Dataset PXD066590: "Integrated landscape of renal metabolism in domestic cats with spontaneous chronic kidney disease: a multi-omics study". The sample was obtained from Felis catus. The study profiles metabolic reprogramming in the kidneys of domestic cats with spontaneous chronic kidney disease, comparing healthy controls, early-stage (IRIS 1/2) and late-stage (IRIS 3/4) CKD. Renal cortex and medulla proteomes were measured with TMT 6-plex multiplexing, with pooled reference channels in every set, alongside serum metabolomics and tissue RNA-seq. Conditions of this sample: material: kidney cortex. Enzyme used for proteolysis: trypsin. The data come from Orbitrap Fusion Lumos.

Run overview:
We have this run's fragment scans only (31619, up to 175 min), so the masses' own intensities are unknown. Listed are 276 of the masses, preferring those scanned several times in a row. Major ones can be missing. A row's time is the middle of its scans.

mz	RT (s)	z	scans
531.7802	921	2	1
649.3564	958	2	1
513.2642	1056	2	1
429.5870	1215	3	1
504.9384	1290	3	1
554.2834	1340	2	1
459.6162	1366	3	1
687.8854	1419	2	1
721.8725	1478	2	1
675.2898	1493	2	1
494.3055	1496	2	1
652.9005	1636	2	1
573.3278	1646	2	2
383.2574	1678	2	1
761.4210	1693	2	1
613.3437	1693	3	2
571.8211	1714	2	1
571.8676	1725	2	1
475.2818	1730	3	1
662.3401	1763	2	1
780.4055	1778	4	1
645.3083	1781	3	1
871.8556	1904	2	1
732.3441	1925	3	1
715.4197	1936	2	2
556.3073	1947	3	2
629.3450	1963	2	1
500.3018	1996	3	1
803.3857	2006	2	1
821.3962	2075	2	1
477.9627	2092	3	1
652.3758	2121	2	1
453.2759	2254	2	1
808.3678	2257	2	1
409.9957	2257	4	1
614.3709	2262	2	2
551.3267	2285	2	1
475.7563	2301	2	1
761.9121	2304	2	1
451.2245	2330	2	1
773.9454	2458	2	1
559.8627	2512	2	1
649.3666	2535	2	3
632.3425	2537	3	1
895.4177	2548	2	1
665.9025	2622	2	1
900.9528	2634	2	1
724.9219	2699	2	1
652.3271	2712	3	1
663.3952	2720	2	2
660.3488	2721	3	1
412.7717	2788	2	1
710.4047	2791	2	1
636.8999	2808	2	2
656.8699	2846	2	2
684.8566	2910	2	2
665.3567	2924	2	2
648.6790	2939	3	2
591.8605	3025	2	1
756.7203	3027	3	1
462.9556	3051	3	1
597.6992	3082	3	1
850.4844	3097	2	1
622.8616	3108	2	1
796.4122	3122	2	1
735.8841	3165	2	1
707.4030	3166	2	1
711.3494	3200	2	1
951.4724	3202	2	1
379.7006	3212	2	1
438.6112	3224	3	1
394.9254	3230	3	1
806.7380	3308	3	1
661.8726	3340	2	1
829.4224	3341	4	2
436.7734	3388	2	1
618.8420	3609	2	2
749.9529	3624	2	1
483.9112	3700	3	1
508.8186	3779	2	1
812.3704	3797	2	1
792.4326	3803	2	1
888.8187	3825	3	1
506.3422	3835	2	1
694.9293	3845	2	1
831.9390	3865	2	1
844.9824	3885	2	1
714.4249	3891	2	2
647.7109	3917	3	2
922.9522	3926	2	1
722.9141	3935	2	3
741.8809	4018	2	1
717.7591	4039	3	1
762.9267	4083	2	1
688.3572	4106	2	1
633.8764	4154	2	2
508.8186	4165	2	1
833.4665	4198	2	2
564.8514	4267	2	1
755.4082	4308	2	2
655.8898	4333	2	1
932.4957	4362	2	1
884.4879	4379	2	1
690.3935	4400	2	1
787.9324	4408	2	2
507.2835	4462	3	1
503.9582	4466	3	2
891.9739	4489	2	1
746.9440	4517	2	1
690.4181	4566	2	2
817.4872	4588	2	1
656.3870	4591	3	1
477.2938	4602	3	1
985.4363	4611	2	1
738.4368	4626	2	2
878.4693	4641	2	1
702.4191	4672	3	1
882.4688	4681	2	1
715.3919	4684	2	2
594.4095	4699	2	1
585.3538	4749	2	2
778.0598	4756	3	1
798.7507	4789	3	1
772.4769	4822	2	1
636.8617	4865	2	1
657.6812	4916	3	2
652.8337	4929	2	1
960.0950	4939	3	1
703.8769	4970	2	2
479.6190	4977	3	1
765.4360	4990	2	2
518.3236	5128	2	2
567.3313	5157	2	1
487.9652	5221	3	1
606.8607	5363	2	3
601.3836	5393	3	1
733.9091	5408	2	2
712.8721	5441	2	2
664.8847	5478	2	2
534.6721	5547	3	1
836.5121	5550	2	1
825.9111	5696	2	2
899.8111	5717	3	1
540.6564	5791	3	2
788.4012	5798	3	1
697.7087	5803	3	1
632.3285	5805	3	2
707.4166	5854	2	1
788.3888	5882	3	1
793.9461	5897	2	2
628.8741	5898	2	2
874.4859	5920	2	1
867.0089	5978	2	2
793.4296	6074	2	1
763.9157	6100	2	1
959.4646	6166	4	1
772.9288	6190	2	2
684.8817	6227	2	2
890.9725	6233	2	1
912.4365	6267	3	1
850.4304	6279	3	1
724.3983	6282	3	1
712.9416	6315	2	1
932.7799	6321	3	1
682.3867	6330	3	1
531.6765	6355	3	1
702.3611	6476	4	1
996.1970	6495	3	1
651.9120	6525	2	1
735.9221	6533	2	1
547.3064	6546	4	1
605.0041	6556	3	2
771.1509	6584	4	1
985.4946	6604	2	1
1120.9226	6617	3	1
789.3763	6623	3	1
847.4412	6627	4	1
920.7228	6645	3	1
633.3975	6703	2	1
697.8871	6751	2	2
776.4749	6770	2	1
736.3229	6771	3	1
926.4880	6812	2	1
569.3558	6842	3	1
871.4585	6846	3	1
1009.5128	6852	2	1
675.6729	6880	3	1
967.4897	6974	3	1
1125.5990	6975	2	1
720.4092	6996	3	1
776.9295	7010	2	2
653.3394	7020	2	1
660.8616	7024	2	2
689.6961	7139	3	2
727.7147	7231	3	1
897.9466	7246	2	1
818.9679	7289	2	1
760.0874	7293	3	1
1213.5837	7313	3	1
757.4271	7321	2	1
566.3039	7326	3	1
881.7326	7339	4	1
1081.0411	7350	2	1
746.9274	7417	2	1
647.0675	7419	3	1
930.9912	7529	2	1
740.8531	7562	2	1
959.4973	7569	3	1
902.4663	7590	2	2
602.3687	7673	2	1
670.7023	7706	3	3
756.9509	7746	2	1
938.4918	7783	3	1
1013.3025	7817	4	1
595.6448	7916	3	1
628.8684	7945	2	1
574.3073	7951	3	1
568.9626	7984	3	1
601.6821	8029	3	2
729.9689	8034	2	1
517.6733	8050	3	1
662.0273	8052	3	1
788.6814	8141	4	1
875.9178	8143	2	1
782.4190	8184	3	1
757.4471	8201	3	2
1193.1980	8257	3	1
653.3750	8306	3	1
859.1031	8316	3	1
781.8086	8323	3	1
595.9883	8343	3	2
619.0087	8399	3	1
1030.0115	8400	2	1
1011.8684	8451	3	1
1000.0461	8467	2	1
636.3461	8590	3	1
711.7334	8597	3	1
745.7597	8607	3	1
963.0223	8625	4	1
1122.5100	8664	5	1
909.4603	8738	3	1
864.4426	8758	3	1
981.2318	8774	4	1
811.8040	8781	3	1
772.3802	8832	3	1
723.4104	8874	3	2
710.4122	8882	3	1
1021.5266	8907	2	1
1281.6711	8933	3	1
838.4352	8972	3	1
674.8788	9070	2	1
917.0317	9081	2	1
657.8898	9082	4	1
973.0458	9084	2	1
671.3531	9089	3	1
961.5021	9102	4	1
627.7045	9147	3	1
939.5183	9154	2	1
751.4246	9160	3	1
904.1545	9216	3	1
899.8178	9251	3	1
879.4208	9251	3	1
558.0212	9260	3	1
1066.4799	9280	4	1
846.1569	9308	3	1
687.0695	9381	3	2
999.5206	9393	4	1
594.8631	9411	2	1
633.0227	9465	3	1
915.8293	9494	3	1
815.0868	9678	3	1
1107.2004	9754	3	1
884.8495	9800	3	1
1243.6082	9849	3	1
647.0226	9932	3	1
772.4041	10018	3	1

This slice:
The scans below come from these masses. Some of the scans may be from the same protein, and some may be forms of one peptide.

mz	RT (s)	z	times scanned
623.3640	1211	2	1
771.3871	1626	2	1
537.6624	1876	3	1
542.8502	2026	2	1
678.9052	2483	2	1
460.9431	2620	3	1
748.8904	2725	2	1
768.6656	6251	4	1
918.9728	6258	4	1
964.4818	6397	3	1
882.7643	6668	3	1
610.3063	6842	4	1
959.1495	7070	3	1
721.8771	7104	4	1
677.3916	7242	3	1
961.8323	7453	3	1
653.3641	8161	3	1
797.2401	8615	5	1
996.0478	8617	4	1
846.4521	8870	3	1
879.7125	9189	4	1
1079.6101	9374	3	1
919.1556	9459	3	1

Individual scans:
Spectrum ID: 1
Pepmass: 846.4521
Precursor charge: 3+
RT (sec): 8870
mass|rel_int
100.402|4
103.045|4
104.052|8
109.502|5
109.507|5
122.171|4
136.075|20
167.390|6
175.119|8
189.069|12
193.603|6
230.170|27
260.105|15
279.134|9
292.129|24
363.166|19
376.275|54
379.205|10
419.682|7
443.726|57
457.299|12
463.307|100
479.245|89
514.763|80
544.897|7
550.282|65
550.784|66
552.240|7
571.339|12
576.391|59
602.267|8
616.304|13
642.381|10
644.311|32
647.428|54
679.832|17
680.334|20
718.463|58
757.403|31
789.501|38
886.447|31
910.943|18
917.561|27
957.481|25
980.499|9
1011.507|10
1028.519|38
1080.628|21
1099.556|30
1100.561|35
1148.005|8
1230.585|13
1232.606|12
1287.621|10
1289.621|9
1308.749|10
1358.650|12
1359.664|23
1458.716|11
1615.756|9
Suggested sequence: (+229.16)-NINADEAAAMGAVYQAAALSK(+229.16)
Confidence: confident, 99%
Runners-up: none
Peak assignments: 463.307 y2 | 576.391 y3 | 718.463 y5 | 376.275 y1 | 647.428 y4 | 789.501 y6 | 1028.519 b8 | 1100.561 b9 iso1 | 757.403 b5 | 886.447 b6 | 1099.556 b9 | 917.561 y7 | 230.170 intact tag | 957.481 b7 | 292.129 internal YQ | 1080.628 y8 | 136.075 imm. Y | 363.166 internal YQA | 260.105 internal AMG | 457.299 b2 | 1358.650 b12 | 189.069 internal MG | 571.339 b3 | 1287.621 b11 | 642.381 b4 | 104.052 imm. M

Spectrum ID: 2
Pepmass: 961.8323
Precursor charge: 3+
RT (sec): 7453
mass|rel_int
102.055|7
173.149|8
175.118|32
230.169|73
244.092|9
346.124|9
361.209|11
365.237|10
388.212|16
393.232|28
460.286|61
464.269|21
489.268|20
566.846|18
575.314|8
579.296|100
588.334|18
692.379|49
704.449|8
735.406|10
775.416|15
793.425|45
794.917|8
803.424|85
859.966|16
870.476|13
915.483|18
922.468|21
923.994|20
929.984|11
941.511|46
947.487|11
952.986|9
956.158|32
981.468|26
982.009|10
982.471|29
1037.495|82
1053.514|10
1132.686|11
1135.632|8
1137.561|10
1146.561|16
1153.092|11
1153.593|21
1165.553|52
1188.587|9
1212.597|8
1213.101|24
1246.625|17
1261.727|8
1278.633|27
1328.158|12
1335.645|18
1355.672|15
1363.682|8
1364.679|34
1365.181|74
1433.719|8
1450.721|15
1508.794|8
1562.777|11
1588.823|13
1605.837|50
Suggested sequence: (+229.16)-YADLTEDQLPSC(+57.02)ESLK(+229.16)DTIAR
Confidence: confident, 99%
Runners-up: none
Peak assignments: 579.296 b3 | 803.424 y12++ | 1037.495 b7 | 230.169 intact tag | 460.286 y4 | 1165.553 b8 | 1605.837 y12 | 692.379 b4 | 793.425 b5 | 175.118 y1 | 956.158 prec-NH3+++ | 393.232 b1 | 1278.633 b9 | 1153.593 y18++ iso1 | 922.468 b6 | 464.269 b2 | 923.994 y14++ | 566.846 y8++ | 915.483 y14-NH3++ | 859.966 y13++ | 775.416 b5-H2O | 1588.823 y12-NH3 | 1153.092 y18++ | 1132.686 y8 | 365.237 a1 | 1137.561 a8 | 346.124 internal TED | 244.092 internal DQ | 1261.727 y9 | 575.314 y5 | 1212.597 b17++ | 794.917 y12-NH3++ | 1508.794 y11 | 102.055 imm. E

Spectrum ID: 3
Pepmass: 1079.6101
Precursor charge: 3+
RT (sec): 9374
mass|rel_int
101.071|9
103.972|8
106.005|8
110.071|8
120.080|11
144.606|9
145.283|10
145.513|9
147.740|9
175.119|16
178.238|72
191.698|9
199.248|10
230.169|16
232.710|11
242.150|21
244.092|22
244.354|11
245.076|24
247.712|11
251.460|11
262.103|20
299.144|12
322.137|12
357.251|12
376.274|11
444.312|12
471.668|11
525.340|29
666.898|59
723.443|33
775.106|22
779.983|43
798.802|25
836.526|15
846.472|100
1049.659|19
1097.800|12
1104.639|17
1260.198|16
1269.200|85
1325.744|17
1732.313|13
Suggested sequence: (+229.16)-K(+229.16)VVTYPGELLLQGVHDDVDIVLLQD
Confidence: probable, 90%
Runners-up: none
Peak assignments: 1269.200 b19++ | 666.898 b8++ | 779.983 b10++ | 723.443 b9++ | 525.340 b5++ | 245.076 y2-NH3 | 244.092 y2-H2O | 242.150 internal LQ | 262.103 y2 | 1104.639 b16++ | 1325.744 b20++ | 230.169 intact tag | 1260.198 b19-H2O++ | 836.526 b11++ | 101.071 imm. Q | 110.071 imm. H

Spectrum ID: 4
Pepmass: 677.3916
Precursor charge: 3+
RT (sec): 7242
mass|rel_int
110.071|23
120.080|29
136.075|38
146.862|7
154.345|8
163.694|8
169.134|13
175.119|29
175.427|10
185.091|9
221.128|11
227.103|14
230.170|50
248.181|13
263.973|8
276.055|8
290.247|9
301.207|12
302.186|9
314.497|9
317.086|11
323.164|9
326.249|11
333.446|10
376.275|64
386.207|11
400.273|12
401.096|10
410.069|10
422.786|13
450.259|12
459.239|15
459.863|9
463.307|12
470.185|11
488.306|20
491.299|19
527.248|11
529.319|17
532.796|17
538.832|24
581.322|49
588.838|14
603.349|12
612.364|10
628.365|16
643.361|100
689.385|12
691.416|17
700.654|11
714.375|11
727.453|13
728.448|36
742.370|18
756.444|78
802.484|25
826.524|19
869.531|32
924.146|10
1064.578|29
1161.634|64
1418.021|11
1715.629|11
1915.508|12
Suggested sequence: (+229.16)-AVENLIPPVQHSLLDR
Confidence: confident, 99%
Runners-up: none
Peak assignments: 643.361 b4 | 756.444 b5 | 1161.634 y10 | 230.170 intact tag | 581.322 y10++ | 728.448 a5 | 869.531 b6 | 175.119 y1 | 1064.578 y9 | 110.071 imm. H | 529.319 b3 | 532.796 y9++ | 400.273 b2 | 301.207 b1 | 603.349 y5 | 386.207 y3-NH3

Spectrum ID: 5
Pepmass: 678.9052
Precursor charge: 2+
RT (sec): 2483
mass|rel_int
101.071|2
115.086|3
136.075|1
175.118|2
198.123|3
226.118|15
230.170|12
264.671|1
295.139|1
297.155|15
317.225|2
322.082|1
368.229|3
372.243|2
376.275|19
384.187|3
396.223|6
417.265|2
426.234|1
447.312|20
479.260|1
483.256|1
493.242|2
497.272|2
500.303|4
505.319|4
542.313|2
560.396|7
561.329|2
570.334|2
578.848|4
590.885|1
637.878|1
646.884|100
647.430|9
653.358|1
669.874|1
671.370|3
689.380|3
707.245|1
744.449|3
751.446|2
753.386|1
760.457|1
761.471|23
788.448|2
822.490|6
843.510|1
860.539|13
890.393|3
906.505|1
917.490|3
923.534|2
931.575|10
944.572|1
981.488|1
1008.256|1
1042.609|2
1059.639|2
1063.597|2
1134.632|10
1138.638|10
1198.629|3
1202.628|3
Suggested sequence: LSPQAVNSIAK(+229.16)
Confidence: confident, 99%
Runners-up: none
Peak assignments: 761.471 y5 | 447.312 y2 | 376.275 y1 | 297.155 internal PQA | 860.539 y6 | 230.170 intact tag | 931.575 y7 | 647.430 y4 | 560.396 y3 | 396.223 internal PQAV | 578.848 y9++ | 384.187 internal SPQA | 744.449 y5-NH3 | 570.334 y9-NH3++ | 1042.609 y8-NH3 | 101.071 imm. Q | 497.272 b5 | 1059.639 y8 | 843.510 y6-NH3 | 479.260 b5-H2O | 426.234 b4

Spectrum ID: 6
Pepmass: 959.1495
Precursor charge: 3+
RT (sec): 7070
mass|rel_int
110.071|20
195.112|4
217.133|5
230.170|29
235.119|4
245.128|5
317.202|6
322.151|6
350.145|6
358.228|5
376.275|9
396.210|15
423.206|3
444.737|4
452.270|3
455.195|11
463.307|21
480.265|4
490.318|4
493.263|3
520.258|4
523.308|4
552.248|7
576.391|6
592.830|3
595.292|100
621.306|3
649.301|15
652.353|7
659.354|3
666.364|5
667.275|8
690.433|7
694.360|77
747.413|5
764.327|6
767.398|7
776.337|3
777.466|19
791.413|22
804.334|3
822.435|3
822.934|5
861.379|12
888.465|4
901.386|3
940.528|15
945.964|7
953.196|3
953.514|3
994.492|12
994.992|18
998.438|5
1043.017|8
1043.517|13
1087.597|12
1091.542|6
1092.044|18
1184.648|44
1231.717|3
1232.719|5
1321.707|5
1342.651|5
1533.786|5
Suggested sequence: (+229.16)-SYDVPPPPMEPDHPFYSNISK(+229.16)
Confidence: confident, 99%
Runners-up: none
Peak assignments: 595.292 b3 | 694.360 b4 | 1184.648 y8 | 230.170 intact tag | 791.413 b5 | 463.307 y2 | 110.071 imm. H | 777.466 y5 | 994.992 y15++ iso1 | 940.528 y6 | 649.301 internal PPPPME | 1043.517 y16++ iso1 | 994.492 y15++ | 1087.597 y7 | 455.195 internal PPME | 376.275 y1 | 667.275 internal PPMEPD | 1043.017 y16++ | 767.398 y11++ | 652.353 y9-H2O++ | 552.248 internal PPPME | 690.433 y4 | 945.964 y14++ | 1091.542 y17++ | 317.202 b1 | 350.145 internal PDH | 576.391 y3 | 1533.786 y11 | 666.364 a4 | 1342.651 b10 | 217.133 internal PF-CO | 245.128 internal PF | 1321.707 y9 | 888.465 b6 | 520.258 internal PPPPM | 195.112 internal PP | 480.265 b2 | 235.119 internal HP | 452.270 a2 | 592.830 y8++ | 423.206 internal PPPM

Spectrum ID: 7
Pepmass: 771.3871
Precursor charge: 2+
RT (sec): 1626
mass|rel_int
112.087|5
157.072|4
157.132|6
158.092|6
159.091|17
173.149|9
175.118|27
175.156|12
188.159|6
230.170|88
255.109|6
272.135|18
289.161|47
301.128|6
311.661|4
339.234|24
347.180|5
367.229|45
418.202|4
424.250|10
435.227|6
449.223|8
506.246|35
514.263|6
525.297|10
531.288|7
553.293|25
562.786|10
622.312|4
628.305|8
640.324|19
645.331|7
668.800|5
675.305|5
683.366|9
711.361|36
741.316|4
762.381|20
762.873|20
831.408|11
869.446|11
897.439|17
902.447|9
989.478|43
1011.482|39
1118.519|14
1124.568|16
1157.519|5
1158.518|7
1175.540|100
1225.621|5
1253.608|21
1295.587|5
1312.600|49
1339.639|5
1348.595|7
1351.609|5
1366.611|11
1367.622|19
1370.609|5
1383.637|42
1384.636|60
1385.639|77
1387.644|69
Suggested sequence: (+229.16)-HGESAWNLENR
Confidence: confident, 99%
Runners-up: none
Peak assignments: 1175.540 y10 | 230.170 intact tag | 289.161 y2 | 367.229 b1 | 989.478 y8 | 1011.482 b7 | 711.361 b5 | 506.246 b7++ | 175.118 y1 | 553.293 b3 | 339.234 a1 | 1253.608 b9 | 762.873 prec-NH3++ | 762.381 prec-H2O++ | 640.324 b4 | 272.135 y2-NH3 | 897.439 b6 | 159.091 imm. W | 1124.568 b8 | 1118.519 y9 | 831.408 y6 | 869.446 a6 | 525.297 a3 | 424.250 b2 | 562.786 b8++ | 902.447 y7 | 683.366 a5 | 628.305 y5-NH3 | 449.223 b6++ | 531.288 y4 | 645.331 y5 | 1158.518 y10-NH3 | 514.263 y4-NH3 | 158.092 y1-NH3 | 301.128 internal WN | 112.087 imm. R-NH3 | 1225.621 a9 | 347.180 b5-H2O++ | 418.202 y3 | 622.312 b4-H2O

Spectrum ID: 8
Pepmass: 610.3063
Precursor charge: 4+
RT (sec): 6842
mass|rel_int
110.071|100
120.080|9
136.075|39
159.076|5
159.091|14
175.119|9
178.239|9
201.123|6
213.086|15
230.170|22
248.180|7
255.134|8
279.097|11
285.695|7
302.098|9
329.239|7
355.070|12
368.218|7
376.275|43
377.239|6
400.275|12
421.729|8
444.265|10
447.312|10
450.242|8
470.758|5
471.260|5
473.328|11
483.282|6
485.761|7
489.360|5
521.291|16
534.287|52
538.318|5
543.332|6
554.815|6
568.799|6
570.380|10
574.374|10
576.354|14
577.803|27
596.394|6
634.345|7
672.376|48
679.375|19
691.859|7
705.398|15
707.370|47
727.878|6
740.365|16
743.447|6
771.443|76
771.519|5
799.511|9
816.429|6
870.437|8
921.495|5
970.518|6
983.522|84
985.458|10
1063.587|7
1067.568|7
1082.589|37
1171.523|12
Suggested sequence: (+229.16)-FSGWYDADLSPAGHEEAK(+229.16)
Confidence: confident, 99%
Runners-up: none
Peak assignments: 110.071 imm. H | 534.287 y8++ | 707.370 b4 | 376.275 y1 | 136.075 imm. Y | 577.803 y9++ | 230.170 intact tag | 679.375 a4 | 521.291 b3 | 705.398 y4 | 159.091 imm. W | 576.354 y3 | 1171.523 b8 | 279.097 internal YD | 447.312 y2 | 985.458 b6 | 302.098 internal DAD | 120.080 imm. F | 870.437 b5 | 421.729 y5++ | 450.242 y6++ | 634.345 y10++ | 1067.568 y8 | 485.761 y7++ | 691.859 y11++ | 568.799 y9-H2O++ | 201.123 internal LS | 377.239 b1 | 970.518 y7

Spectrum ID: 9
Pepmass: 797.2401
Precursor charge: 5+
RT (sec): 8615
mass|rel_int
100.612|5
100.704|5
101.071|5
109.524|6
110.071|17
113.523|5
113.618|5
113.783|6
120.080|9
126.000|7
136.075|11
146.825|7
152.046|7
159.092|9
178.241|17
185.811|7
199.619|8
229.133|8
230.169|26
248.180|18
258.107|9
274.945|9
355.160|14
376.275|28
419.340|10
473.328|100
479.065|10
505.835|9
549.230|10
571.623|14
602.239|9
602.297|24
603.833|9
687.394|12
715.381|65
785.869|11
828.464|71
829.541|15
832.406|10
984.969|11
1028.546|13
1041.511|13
Suggested sequence: (+229.16)-GGEELLPQESTPVAAHLPQNLEAAAATQVAVSVPK(+229.16) isolated at M+1
Confidence: possible, 60%
Runners-up: none
Peak assignments: 473.328 y2 | 828.464 b6 | 715.381 b5 | 376.275 y1 | 230.169 intact tag | 602.297 b4 | 110.071 imm. H | 829.541 y6 | 355.160 internal PQE | 1028.546 b18++ | 258.107 internal QE | 101.071 imm. Q

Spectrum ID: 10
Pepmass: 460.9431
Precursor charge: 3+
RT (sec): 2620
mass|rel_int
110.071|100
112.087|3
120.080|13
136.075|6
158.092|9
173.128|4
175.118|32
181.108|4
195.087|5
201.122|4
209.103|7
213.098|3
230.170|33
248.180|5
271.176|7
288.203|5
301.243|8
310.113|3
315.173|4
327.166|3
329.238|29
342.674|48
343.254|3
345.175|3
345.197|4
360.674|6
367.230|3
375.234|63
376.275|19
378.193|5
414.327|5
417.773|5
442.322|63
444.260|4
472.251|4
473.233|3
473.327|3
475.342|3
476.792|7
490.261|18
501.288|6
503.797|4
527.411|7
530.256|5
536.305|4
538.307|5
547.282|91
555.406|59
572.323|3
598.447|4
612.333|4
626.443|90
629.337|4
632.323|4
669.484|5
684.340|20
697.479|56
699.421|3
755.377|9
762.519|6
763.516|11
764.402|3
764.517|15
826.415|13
Suggested sequence: (+229.16)-VLIAAHGN(+0.98)SLR
Confidence: confident, 99%
Runners-up: none
Peak assignments: 110.071 imm. H | 547.282 y5 | 626.443 b4 | 375.234 y3 | 442.322 b2 | 555.406 b3 | 697.479 b5 | 342.674 y6++ | 230.170 intact tag | 175.118 y1 | 329.238 b1 | 684.340 y6 | 490.261 y4 | 826.415 y8 | 755.377 y7 | 158.092 y1-NH3 | 301.243 a1 | 209.103 internal AH | 527.411 a3 | 271.176 y2-NH3 | 530.256 y5-NH3 | 414.327 a2 | 378.193 y7++ | 669.484 a5 | 538.307 b9-H2O++ | 195.087 internal HG | 288.203 y2 | 417.773 b6++ | 181.108 internal AH-CO | 201.122 internal SL | 598.447 a4 | 173.128 internal SL-CO | 503.797 b8++ | 472.251 y4-H2O | 112.087 imm. R-NH3 | 310.113 internal HGN(+0.98) | 473.233 y4-NH3

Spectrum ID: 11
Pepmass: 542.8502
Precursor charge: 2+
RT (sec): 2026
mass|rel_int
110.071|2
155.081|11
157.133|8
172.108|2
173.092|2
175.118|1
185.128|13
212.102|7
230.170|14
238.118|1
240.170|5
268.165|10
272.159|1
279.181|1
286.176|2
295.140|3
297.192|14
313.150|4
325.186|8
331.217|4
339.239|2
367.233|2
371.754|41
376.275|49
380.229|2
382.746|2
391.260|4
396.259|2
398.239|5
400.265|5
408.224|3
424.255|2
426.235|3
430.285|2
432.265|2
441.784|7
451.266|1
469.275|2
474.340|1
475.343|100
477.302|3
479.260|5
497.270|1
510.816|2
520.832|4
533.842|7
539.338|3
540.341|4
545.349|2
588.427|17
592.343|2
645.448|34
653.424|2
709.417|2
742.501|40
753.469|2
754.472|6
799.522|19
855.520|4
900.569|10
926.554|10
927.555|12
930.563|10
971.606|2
Suggested sequence: IATGPGIVK(+229.16)
Confidence: confident, 99%
Runners-up: none
Peak assignments: 475.343 y2 | 376.275 y1 | 371.754 y5++ | 742.501 y5 | 645.448 y4 | 799.522 y6 | 588.427 y3 | 230.170 intact tag | 185.128 b2 | 155.081 internal GP | 268.165 b3-H2O | 900.569 y7 | 325.186 b4-H2O | 157.133 a2 | 212.102 internal GPG | 441.784 y7-H2O++ | 533.842 prec-H2O++ | 400.265 y6++ | 479.260 b6-H2O | 313.150 internal TGPG | 477.302 y8-H2O++ | 286.176 b3 | 367.233 internal PGIV | 971.606 y8 | 709.417 b8 | 469.275 a6 | 173.092 internal AT | 592.343 b7-H2O | 497.270 b6

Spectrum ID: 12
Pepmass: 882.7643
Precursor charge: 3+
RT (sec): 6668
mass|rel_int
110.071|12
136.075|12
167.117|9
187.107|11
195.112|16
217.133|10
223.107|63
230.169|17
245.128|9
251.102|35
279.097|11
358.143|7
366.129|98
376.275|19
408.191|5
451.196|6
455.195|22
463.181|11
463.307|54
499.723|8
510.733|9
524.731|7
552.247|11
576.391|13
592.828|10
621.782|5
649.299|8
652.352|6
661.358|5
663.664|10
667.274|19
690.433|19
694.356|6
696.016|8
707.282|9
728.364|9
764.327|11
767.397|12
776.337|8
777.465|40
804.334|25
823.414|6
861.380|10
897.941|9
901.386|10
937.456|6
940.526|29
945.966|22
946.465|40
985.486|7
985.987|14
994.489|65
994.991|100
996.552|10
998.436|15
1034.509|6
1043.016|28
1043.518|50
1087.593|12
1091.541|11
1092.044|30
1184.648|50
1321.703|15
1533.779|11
Relative to scan 6, this peptide measures about 229.16 Da lighter. Shared peaks include that scan's y8++, y9, y11, y11++, y14++, y15++, y16++ and y17++. Shifted by that mass: that scan's b2 to 251.102, b3 to 366.129.
Suggested sequence: SYDVPPPPMEPDHPFYSNISK(+229.16)
Confidence: confident, 99%
Runners-up: none
Peak assignments: 994.991 y15++ iso1 | 366.129 b3 | 994.489 y15++ | 223.107 a2 | 463.307 y2 | 1184.648 y8 | 1043.518 y16++ iso1 | 946.465 y14++ iso1 | 777.465 y5 | 251.102 b2 | 940.526 y6 | 1043.016 y16++ | 945.966 y14++ | 455.195 internal PPME | 667.274 internal PPMEPD | 376.275 y1 | 690.433 y4 | 230.169 intact tag | 195.112 internal PP | 1321.703 y9 | 985.987 y15-H2O++ iso1 | 576.391 y3 | 136.075 imm. Y | 767.397 y11++ | 1087.593 y7 | 110.071 imm. H | 1091.541 y17++ | 279.097 internal YD | 552.247 internal PPPME | 1533.779 y11 | 217.133 internal PF-CO | 592.828 y8++ | 707.282 internal PMEPDH | 245.128 internal PF | 167.117 internal PP-CO | 649.299 internal PPPPME | 985.486 y15-H2O++ | 358.143 internal PME | 652.352 y9-H2O++ | 1034.509 y16-NH3++ | 937.456 y14-NH3++ | 661.358 y9++ | 408.191 internal PFY

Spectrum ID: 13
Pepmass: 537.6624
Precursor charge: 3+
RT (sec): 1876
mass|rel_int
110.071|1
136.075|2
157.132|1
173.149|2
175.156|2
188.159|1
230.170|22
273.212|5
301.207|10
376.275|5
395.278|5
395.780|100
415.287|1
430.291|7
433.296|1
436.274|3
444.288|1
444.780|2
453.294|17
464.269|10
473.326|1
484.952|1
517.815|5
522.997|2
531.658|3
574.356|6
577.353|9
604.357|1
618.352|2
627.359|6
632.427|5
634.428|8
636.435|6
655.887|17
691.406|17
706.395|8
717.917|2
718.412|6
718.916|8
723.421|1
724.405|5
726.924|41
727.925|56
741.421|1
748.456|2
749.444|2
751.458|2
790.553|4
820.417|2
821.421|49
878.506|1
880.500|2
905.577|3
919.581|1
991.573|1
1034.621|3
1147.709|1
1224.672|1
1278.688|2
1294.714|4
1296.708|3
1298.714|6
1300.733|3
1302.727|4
Suggested sequence: (+229.16)-AYIEN(+0.98)GK(+229.16)K(+229.16)
Confidence: probable, 95%
Runners-up: none
Peak assignments: 395.780 y3++ | 821.421 b5 | 230.170 intact tag | 655.887 y7++ | 453.294 y4++ | 301.207 b1 | 464.269 b2 | 577.353 b3 | 706.395 b4 | 574.356 y6++ | 517.815 y5++ | 376.275 y1 | 273.212 a1 | 790.553 y3 | 531.658 prec-H2O+++ | 436.274 a2 | 1034.621 y5 | 905.577 y4 | 618.352 b7++ | 444.780 y4-NH3++ | 136.075 imm. Y | 415.287 internal GK(+229.16) | 1147.709 y6

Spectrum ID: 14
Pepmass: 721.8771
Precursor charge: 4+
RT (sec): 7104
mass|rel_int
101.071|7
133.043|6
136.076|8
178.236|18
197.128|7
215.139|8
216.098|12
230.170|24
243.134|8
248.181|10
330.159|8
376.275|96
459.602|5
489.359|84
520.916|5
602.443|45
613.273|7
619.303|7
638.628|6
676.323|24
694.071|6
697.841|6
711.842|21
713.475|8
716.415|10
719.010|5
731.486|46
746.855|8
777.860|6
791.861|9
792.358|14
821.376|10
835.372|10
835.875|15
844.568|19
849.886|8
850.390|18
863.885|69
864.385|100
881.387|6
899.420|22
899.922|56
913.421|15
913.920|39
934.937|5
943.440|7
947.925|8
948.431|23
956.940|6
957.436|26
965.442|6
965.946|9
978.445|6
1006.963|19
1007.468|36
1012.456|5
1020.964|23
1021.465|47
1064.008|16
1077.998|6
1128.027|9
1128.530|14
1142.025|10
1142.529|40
Suggested sequence: (+42.01)-MRPGEERPLEGGAC(+57.02)SGVSQLELLK(+229.16)
Confidence: confident, 99%
Runners-up: none
Peak assignments: 864.385 b16++ iso1 | 376.275 y1 | 489.359 y2 | 863.885 b16++ | 1021.465 b19++ iso1 | 731.486 y4 | 602.443 y3 | 676.323 b12++ | 230.170 intact tag | 1020.964 b19++ | 711.842 b13++ | 844.568 y5 | 913.421 b17++ | 835.875 b15++ iso1 | 792.358 b14++ iso1 | 216.098 internal SQ | 1142.025 b21++ | 835.372 b15++ | 791.861 b14++ | 947.925 b18-H2O++ | 215.139 internal LE-CO | 713.475 y4-H2O | 330.159 b2 | 243.134 internal LE | 619.303 b10++ | 101.071 imm. Q | 613.273 b5 | 133.043 imm. C(cam) | 956.940 b18++ | 881.387 b7-NH3 | 978.445 b8-NH3 | 1012.456 b19-NH3++

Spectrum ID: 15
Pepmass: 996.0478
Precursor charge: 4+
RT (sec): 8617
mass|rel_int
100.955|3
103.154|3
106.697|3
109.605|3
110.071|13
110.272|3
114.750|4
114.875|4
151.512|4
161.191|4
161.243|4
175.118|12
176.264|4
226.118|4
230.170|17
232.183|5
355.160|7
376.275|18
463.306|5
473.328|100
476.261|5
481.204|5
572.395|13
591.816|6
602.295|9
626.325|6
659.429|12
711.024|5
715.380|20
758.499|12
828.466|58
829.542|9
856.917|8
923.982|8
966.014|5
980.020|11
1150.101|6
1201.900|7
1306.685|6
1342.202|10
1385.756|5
Suggested sequence: (+229.16)-GGEELLPQESTPVAAHLPQNLEAAAATQVAVSVPK(+229.16)
Confidence: probable, 90%
Runners-up: none
Peak assignments: 473.328 y2 | 828.466 b6 | 715.380 b5 | 376.275 y1 | 230.170 intact tag | 572.395 y3 | 110.071 imm. H | 758.499 y5 | 659.429 y4 | 980.020 b17++ | 602.295 b4 | 829.542 y6 | 355.160 internal PQE | 476.261 internal HLPQ | 226.118 internal PQ

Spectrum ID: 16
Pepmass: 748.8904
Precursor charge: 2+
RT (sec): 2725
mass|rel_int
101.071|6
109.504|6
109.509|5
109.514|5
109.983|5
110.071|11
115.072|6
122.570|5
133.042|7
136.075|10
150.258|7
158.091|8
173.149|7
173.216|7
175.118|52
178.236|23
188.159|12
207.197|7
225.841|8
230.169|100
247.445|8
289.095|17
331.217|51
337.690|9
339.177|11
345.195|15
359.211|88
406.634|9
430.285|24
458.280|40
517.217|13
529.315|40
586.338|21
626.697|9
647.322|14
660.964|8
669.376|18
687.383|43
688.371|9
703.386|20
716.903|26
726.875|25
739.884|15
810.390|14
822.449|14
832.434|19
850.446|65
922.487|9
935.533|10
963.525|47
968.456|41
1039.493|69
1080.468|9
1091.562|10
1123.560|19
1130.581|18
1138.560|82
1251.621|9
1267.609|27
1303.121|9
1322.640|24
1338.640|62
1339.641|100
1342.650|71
Suggested sequence: (+229.16)-EVAGTYLC(+57.02)QAR
Confidence: confident, 99%
Runners-up: none
Peak assignments: 230.169 intact tag | 359.211 b1 | 1138.560 y10 | 1039.493 y9 | 850.446 b6 | 175.118 y1 | 331.217 a1 | 963.525 b7 | 687.383 b5 | 968.456 y8 | 529.315 b3 | 458.280 b2 | 430.285 a2 | 586.338 b4 | 832.434 b6-H2O | 1123.560 b8 | 669.376 b5-H2O | 289.095 internal C(+57.02)Q | 739.884 prec-H2O++ | 810.390 y6 | 822.449 a6 | 647.322 y5 | 517.217 y4-NH3 | 136.075 imm. Y | 935.533 a7 | 1251.621 b9 | 158.091 y1-NH3 | 133.042 imm. C(cam) | 101.071 imm. Q

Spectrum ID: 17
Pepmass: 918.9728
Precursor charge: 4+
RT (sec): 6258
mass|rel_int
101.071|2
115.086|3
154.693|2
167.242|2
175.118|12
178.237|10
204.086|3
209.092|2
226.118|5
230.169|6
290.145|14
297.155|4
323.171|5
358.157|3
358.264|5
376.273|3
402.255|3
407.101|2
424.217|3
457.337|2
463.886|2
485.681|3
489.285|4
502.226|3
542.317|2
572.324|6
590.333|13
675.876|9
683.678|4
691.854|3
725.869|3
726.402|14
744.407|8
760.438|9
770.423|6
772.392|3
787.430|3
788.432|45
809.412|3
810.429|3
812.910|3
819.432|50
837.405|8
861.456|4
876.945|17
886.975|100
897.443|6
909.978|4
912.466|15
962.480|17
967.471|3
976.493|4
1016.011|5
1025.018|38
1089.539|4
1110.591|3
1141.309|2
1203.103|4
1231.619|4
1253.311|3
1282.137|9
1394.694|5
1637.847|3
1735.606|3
Suggested sequence: (+229.16)-TASTPTPPQTGGGLEPQAN(+0.98)GETPQVAVVVRPDDR
Confidence: confident, 99%
Runners-up: none
Peak assignments: 819.432 y15++ | 788.432 b6 | 1025.018 y19++ | 876.945 y16++ | 962.480 y28+++ | 912.466 y17++ | 726.402 y13++ | 290.145 y2 | 590.333 b4 | 175.118 y1 | 675.876 y12++ | 760.438 a6 | 1282.137 y25++ | 770.423 b6-H2O | 230.169 intact tag | 572.324 b4-H2O | 226.118 internal PQ | 323.171 internal PPQ | 1394.694 y27++ | 1016.011 y19-H2O++ | 976.493 y18++ | 683.678 y19+++ | 489.285 b3 | 1231.619 y24++ | 1089.539 y20++ | 1203.103 y23++ | 297.155 internal PQA | 402.255 b2 | 502.226 y4 | 1110.591 b9 | 1637.847 y15 | 810.429 y15-H2O++ | 424.217 internal TPPQ | 101.071 imm. Q

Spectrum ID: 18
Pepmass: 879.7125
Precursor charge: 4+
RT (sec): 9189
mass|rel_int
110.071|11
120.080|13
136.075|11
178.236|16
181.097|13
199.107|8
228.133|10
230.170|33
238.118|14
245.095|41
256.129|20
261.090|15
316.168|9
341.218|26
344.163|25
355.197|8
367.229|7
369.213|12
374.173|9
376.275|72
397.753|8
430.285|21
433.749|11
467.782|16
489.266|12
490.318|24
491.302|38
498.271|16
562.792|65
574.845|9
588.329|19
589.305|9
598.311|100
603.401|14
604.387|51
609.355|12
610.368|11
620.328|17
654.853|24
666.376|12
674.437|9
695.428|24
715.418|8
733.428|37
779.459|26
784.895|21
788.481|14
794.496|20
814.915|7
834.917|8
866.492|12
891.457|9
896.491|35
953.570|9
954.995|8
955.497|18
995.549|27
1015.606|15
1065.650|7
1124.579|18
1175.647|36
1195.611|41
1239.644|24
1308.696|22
Suggested sequence: (+229.16)-HLEGLSEEAIMELNLPTGIPM(+15.99)VYELDK(+229.16)
Confidence: confident, 99%
Runners-up: none
Peak assignments: 598.311 b9++ | 376.275 y1 | 562.792 b8++ | 604.387 y3 | 1195.611 b9 | 245.095 internal PM(+15.99) | 491.302 y2 | 733.428 y4 | 1175.647 y8-CH4SO | 896.491 y5 | 230.170 intact tag | 779.459 b5 | 341.218 internal LNL | 344.163 internal PM(+15.99)V | 654.853 b10++ | 1239.644 y8 | 1308.696 b10 | 784.895 b12++ | 256.129 internal PTG | 588.329 y8-CH4SO++ | 1124.579 b8 | 955.497 b15++ iso1 | 620.328 y8++ | 498.271 b7++ | 261.090 internal ME | 238.118 internal PTG-H2O | 181.097 internal PT-H2O | 369.213 internal LPTG | 666.376 b4 | 609.355 b3 | 489.266 b7-H2O++ | 866.492 b6 | 433.749 b6++ | 110.071 imm. H | 136.075 imm. Y | 228.133 internal LN | 374.173 internal IME | 589.305 b9-H2O++ | 316.168 internal AIM | 715.418 y4-H2O | 954.995 b15++ | 199.107 internal PT | 367.229 b1

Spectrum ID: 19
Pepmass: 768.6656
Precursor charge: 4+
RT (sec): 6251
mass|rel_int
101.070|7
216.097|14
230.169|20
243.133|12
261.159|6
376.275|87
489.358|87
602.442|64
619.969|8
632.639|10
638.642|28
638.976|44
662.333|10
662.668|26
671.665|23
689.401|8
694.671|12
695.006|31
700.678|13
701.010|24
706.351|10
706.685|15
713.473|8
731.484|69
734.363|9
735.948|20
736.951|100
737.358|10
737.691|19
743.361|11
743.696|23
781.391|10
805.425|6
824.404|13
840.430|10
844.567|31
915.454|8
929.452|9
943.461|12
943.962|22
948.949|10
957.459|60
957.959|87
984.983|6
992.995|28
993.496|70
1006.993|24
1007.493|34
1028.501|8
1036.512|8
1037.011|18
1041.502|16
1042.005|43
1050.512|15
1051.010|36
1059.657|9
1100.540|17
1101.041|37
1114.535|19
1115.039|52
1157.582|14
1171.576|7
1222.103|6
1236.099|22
Against scan 14, the neutral mass is about 187.15 Da heavier. Recurring here: scan 14's y1, y2, y3, y4 and y5. Shifted by that mass, divided by the ion's charge: that scan's b16++ to 957.459, b17++ to 1006.993, b18++ to 1050.512, b19++ to 1114.535.
Suggested sequence: (+229.16)-MRPGEERPLEGGAC(+57.02)SGVSQLELLK(+229.16)
Confidence: probable, 90%
Runners-up: none
Peak assignments: 376.275 y1 | 957.959 b16++ iso1 | 489.358 y2 | 731.484 y4 | 602.442 y3 | 957.459 b16++ | 638.976 b16+++ iso1 | 1042.005 b18-NH3++ | 1051.010 b18++ iso1 | 1007.493 b17++ iso1 | 844.567 y5 | 638.642 b16+++ | 1006.993 b17++ | 701.010 b18+++ iso1 | 671.665 b17+++ | 743.696 b19+++ iso1 | 230.169 intact tag | 1114.535 b19++ | 1041.502 b18-H2O++ | 1050.512 b18++ | 700.678 b18+++ | 743.361 b19+++ | 948.949 b16-NH3++ | 1059.657 y7 | 713.473 y4-H2O | 101.070 imm. Q

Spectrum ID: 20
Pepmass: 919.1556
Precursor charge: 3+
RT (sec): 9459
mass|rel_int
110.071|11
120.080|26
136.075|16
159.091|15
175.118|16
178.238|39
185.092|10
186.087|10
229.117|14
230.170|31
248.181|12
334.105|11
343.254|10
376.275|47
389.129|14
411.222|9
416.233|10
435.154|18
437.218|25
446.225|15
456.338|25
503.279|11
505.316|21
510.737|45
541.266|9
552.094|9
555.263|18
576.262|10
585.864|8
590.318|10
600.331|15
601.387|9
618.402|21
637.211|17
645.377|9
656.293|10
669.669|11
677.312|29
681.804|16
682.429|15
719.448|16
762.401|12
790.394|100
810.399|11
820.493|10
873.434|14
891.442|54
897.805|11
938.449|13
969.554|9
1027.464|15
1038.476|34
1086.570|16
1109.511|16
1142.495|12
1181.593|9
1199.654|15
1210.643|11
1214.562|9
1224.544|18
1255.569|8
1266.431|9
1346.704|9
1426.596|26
Suggested sequence: (+229.16)-LIPEM(+15.99)EQIFTEVEMTTLEK(+229.16)
Confidence: confident, 99%
Runners-up: none
Peak assignments: 376.275 y1 | 230.170 intact tag | 120.080 imm. F | 456.338 b2 | 505.316 y2 | 618.402 y3 | 719.448 y4 | 1086.570 b7 | 1199.654 b8 | 682.429 b4 | 820.493 y5 | 343.254 b1 | 1346.704 b9

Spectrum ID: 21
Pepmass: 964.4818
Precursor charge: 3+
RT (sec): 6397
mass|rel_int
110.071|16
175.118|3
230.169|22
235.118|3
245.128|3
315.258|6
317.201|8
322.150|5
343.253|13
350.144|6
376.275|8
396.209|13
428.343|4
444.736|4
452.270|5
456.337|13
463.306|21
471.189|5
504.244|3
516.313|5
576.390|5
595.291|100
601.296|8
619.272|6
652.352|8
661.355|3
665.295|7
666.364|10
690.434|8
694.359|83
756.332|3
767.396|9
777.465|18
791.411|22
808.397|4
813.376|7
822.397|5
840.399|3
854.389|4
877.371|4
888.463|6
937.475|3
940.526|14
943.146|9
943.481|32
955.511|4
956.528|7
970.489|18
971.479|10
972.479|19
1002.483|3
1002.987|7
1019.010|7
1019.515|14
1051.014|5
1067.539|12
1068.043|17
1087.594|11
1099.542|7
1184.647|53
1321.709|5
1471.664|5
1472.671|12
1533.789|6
Relative to scan 6, the neutral mass is about 16.00 Da heavier. Shared peaks include that scan's y4, y5, y6, y7, y8, y9, y11 and y11++. Shifted by that mass, divided by the ion's charge: scan 6's y15++ to 1002.483, y16++ to 1051.014, y17++ to 1099.542.
Suggested sequence: (+229.16)-SYDVPPPPM(+15.99)EPDHPFYSNISK(+229.16)
Confidence: confident, 99%
Runners-up: none
Peak assignments: 595.291 b3 | 694.359 b4 | 1184.647 y8 | 791.411 b5 | 230.169 intact tag | 463.306 y2 | 970.489 y15-CH4SO++ | 777.465 y5 | 1068.043 y17-CH4SO++ iso1 | 110.071 imm. H | 1019.515 y16-CH4SO++ iso1 | 940.526 y6 | 1067.539 y17-CH4SO++ | 1087.594 y7 | 666.364 a4 | 767.396 y11++ | 943.146 prec-CH4SO+++ | 317.201 b1 | 652.352 y9-H2O++ | 690.434 y4 | 376.275 y1 | 1019.010 y16-CH4SO++ | 1099.542 y17++ | 665.295 internal PPPPM(+15.99)E | 1002.987 y15++ iso1 | 350.144 internal PDH | 1533.789 y11 | 888.463 b6 | 576.390 y3 | 1321.709 y9 | 471.189 internal PPM(+15.99)E | 1051.014 y16++ | 452.270 a2 | 854.389 b13++ | 245.128 internal PF | 1002.483 y15++ | 235.118 internal HP | 661.355 y9++

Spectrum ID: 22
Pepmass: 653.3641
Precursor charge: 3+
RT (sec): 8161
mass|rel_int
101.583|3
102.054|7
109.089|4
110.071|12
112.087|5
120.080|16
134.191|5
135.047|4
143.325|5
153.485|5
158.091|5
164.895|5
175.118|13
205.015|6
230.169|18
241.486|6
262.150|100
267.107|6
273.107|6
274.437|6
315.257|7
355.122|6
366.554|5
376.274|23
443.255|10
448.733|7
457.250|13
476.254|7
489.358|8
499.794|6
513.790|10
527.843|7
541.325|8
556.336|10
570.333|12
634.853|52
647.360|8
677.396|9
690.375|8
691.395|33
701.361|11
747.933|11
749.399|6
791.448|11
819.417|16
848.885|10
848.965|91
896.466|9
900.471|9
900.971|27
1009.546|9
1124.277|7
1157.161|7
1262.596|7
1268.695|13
Suggested sequence: (+229.16)-ATRPEELLELLSDSR
Confidence: confident, 99%
Runners-up: none
Peak assignments: 262.150 y2 | 848.965 b13++ | 634.853 b9++ | 691.395 b10++ | 230.169 intact tag | 819.417 y7 | 1268.695 b9 | 175.118 y1 | 457.250 b6++ | 570.333 b8++ | 747.933 b11++ | 791.448 b12++ | 513.790 b7++ | 896.466 b6-NH3 | 1009.546 b7-NH3 | 690.375 y6 | 647.360 prec-H2O+++ | 541.325 b3-NH3 | 448.733 b6-NH3++ | 102.054 imm. E | 112.087 imm. R-NH3 | 158.091 y1-NH3

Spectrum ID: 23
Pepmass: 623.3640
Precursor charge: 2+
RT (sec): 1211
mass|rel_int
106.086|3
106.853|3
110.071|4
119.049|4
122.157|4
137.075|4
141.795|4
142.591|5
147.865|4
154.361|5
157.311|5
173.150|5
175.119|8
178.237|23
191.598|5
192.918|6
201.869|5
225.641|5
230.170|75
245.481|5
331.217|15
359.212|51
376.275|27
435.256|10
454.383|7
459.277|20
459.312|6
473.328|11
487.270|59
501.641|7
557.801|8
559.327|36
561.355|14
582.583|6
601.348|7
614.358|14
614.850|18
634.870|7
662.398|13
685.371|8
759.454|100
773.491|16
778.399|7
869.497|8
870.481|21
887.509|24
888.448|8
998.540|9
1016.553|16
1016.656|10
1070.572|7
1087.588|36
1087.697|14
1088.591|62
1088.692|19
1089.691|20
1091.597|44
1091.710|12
Suggested sequence: (+229.16)-EQPTGQK(+229.16)
Confidence: probable, 90%
Runners-up: none
Peak assignments: 759.454 y5 | 230.170 intact tag | 487.270 b2 | 359.212 b1 | 376.275 y1 | 887.509 y6 | 870.481 y6-NH3 | 459.277 a2 | 614.850 prec-NH3++ | 331.217 a1 | 561.355 y3 | 614.358 prec-H2O++ | 662.398 y4 | 435.256 y6-H2O++ | 685.371 b4 | 869.497 y6-H2O

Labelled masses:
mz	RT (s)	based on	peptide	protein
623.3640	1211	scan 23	(+229.16)-EQPTGQK(+229.16)	HYOU1
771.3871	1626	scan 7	(+229.16)-HGESAWNLENR	PGAM1
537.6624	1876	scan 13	(+229.16)-AYIEN(+0.98)GK(+229.16)K(+229.16)	PM20D2
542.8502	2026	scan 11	IATGPGIVK(+229.16)	SYPL1
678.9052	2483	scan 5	LSPQAVNSIAK(+229.16)	SRI
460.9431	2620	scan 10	(+229.16)-VLIAAHGN(+0.98)SLR	PGAM1
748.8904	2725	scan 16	(+229.16)-EVAGTYLC(+57.02)QAR	ICAM1
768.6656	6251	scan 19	(+229.16)-MRPGEERPLEGGAC(+57.02)SGVSQLELLK(+229.16)	PM20D2
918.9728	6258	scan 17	(+229.16)-TASTPTPPQTGGGLEPQAN(+0.98)GETPQVAVVVRPDDR	EIF4G1
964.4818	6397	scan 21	(+229.16)-SYDVPPPPM(+15.99)EPDHPFYSNISK(+229.16)	PGAM1
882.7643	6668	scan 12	SYDVPPPPMEPDHPFYSNISK(+229.16)	PGAM1
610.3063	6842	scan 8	(+229.16)-FSGWYDADLSPAGHEEAK(+229.16)	PGAM1
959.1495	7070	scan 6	(+229.16)-SYDVPPPPMEPDHPFYSNISK(+229.16)	PGAM1
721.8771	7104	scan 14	(+42.01)-MRPGEERPLEGGAC(+57.02)SGVSQLELLK(+229.16)	PM20D2
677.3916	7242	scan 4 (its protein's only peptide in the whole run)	(+229.16)-AVENLIPPVQHSLLDR	WDR7 (rests on one peptide)
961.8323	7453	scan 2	(+229.16)-YADLTEDQLPSC(+57.02)ESLK(+229.16)DTIAR	PGAM1
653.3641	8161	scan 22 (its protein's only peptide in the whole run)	(+229.16)-ATRPEELLELLSDSR	TBRG4 (rests on one peptide)
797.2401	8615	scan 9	(+229.16)-GGEELLPQESTPVAAHLPQNLEAAAATQVAVSVPK(+229.16) isolated at M+1 (uncertain)	EIF4G1, if the peptide is right
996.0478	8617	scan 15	(+229.16)-GGEELLPQESTPVAAHLPQNLEAAAATQVAVSVPK(+229.16)	EIF4G1
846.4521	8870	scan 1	(+229.16)-NINADEAAAMGAVYQAAALSK(+229.16)	HYOU1
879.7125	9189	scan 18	(+229.16)-HLEGLSEEAIMELNLPTGIPM(+15.99)VYELDK(+229.16)	PGAM1
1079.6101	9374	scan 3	(+229.16)-K(+229.16)VVTYPGELLLQGVHDDVDIVLLQD	ABRACL
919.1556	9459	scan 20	(+229.16)-LIPEM(+15.99)EQIFTEVEMTTLEK(+229.16)	HYOU1

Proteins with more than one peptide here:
- Scans 1, 20 and 23: 3 peptides of Hypoxia up-regulated protein 1 (HYOU1, A0ABI7ZPE1). These scans cover residues 408-428, 841-859 and 986-992 of its 1000 residues.
- Scans 2, 6, 7, 8, 10, 12, 18 and 21: 6 peptides of Phosphoglycerate mutase (PGAM1, A0ABI7Y6N8). These scans cover residues 89-117, 196-216, 220-240, 259-269 and 274-300 of its 332 residues.
- Scans 13, 14 and 19: 2 peptides of Xaa-Arg dipeptidase (PM20D2, A0ABI7XM68). These scans cover residues 1-24 and 323-330 of its 433 residues.
- Scans 15 and 17: 2 peptides of Eukaryotic translation initiation factor 4 gamma 1 (EIF4G1, A0ABI7YJP0). These scans cover residues 209-242 and 489-523 of its 1610 residues. Scan 9 may belong here too.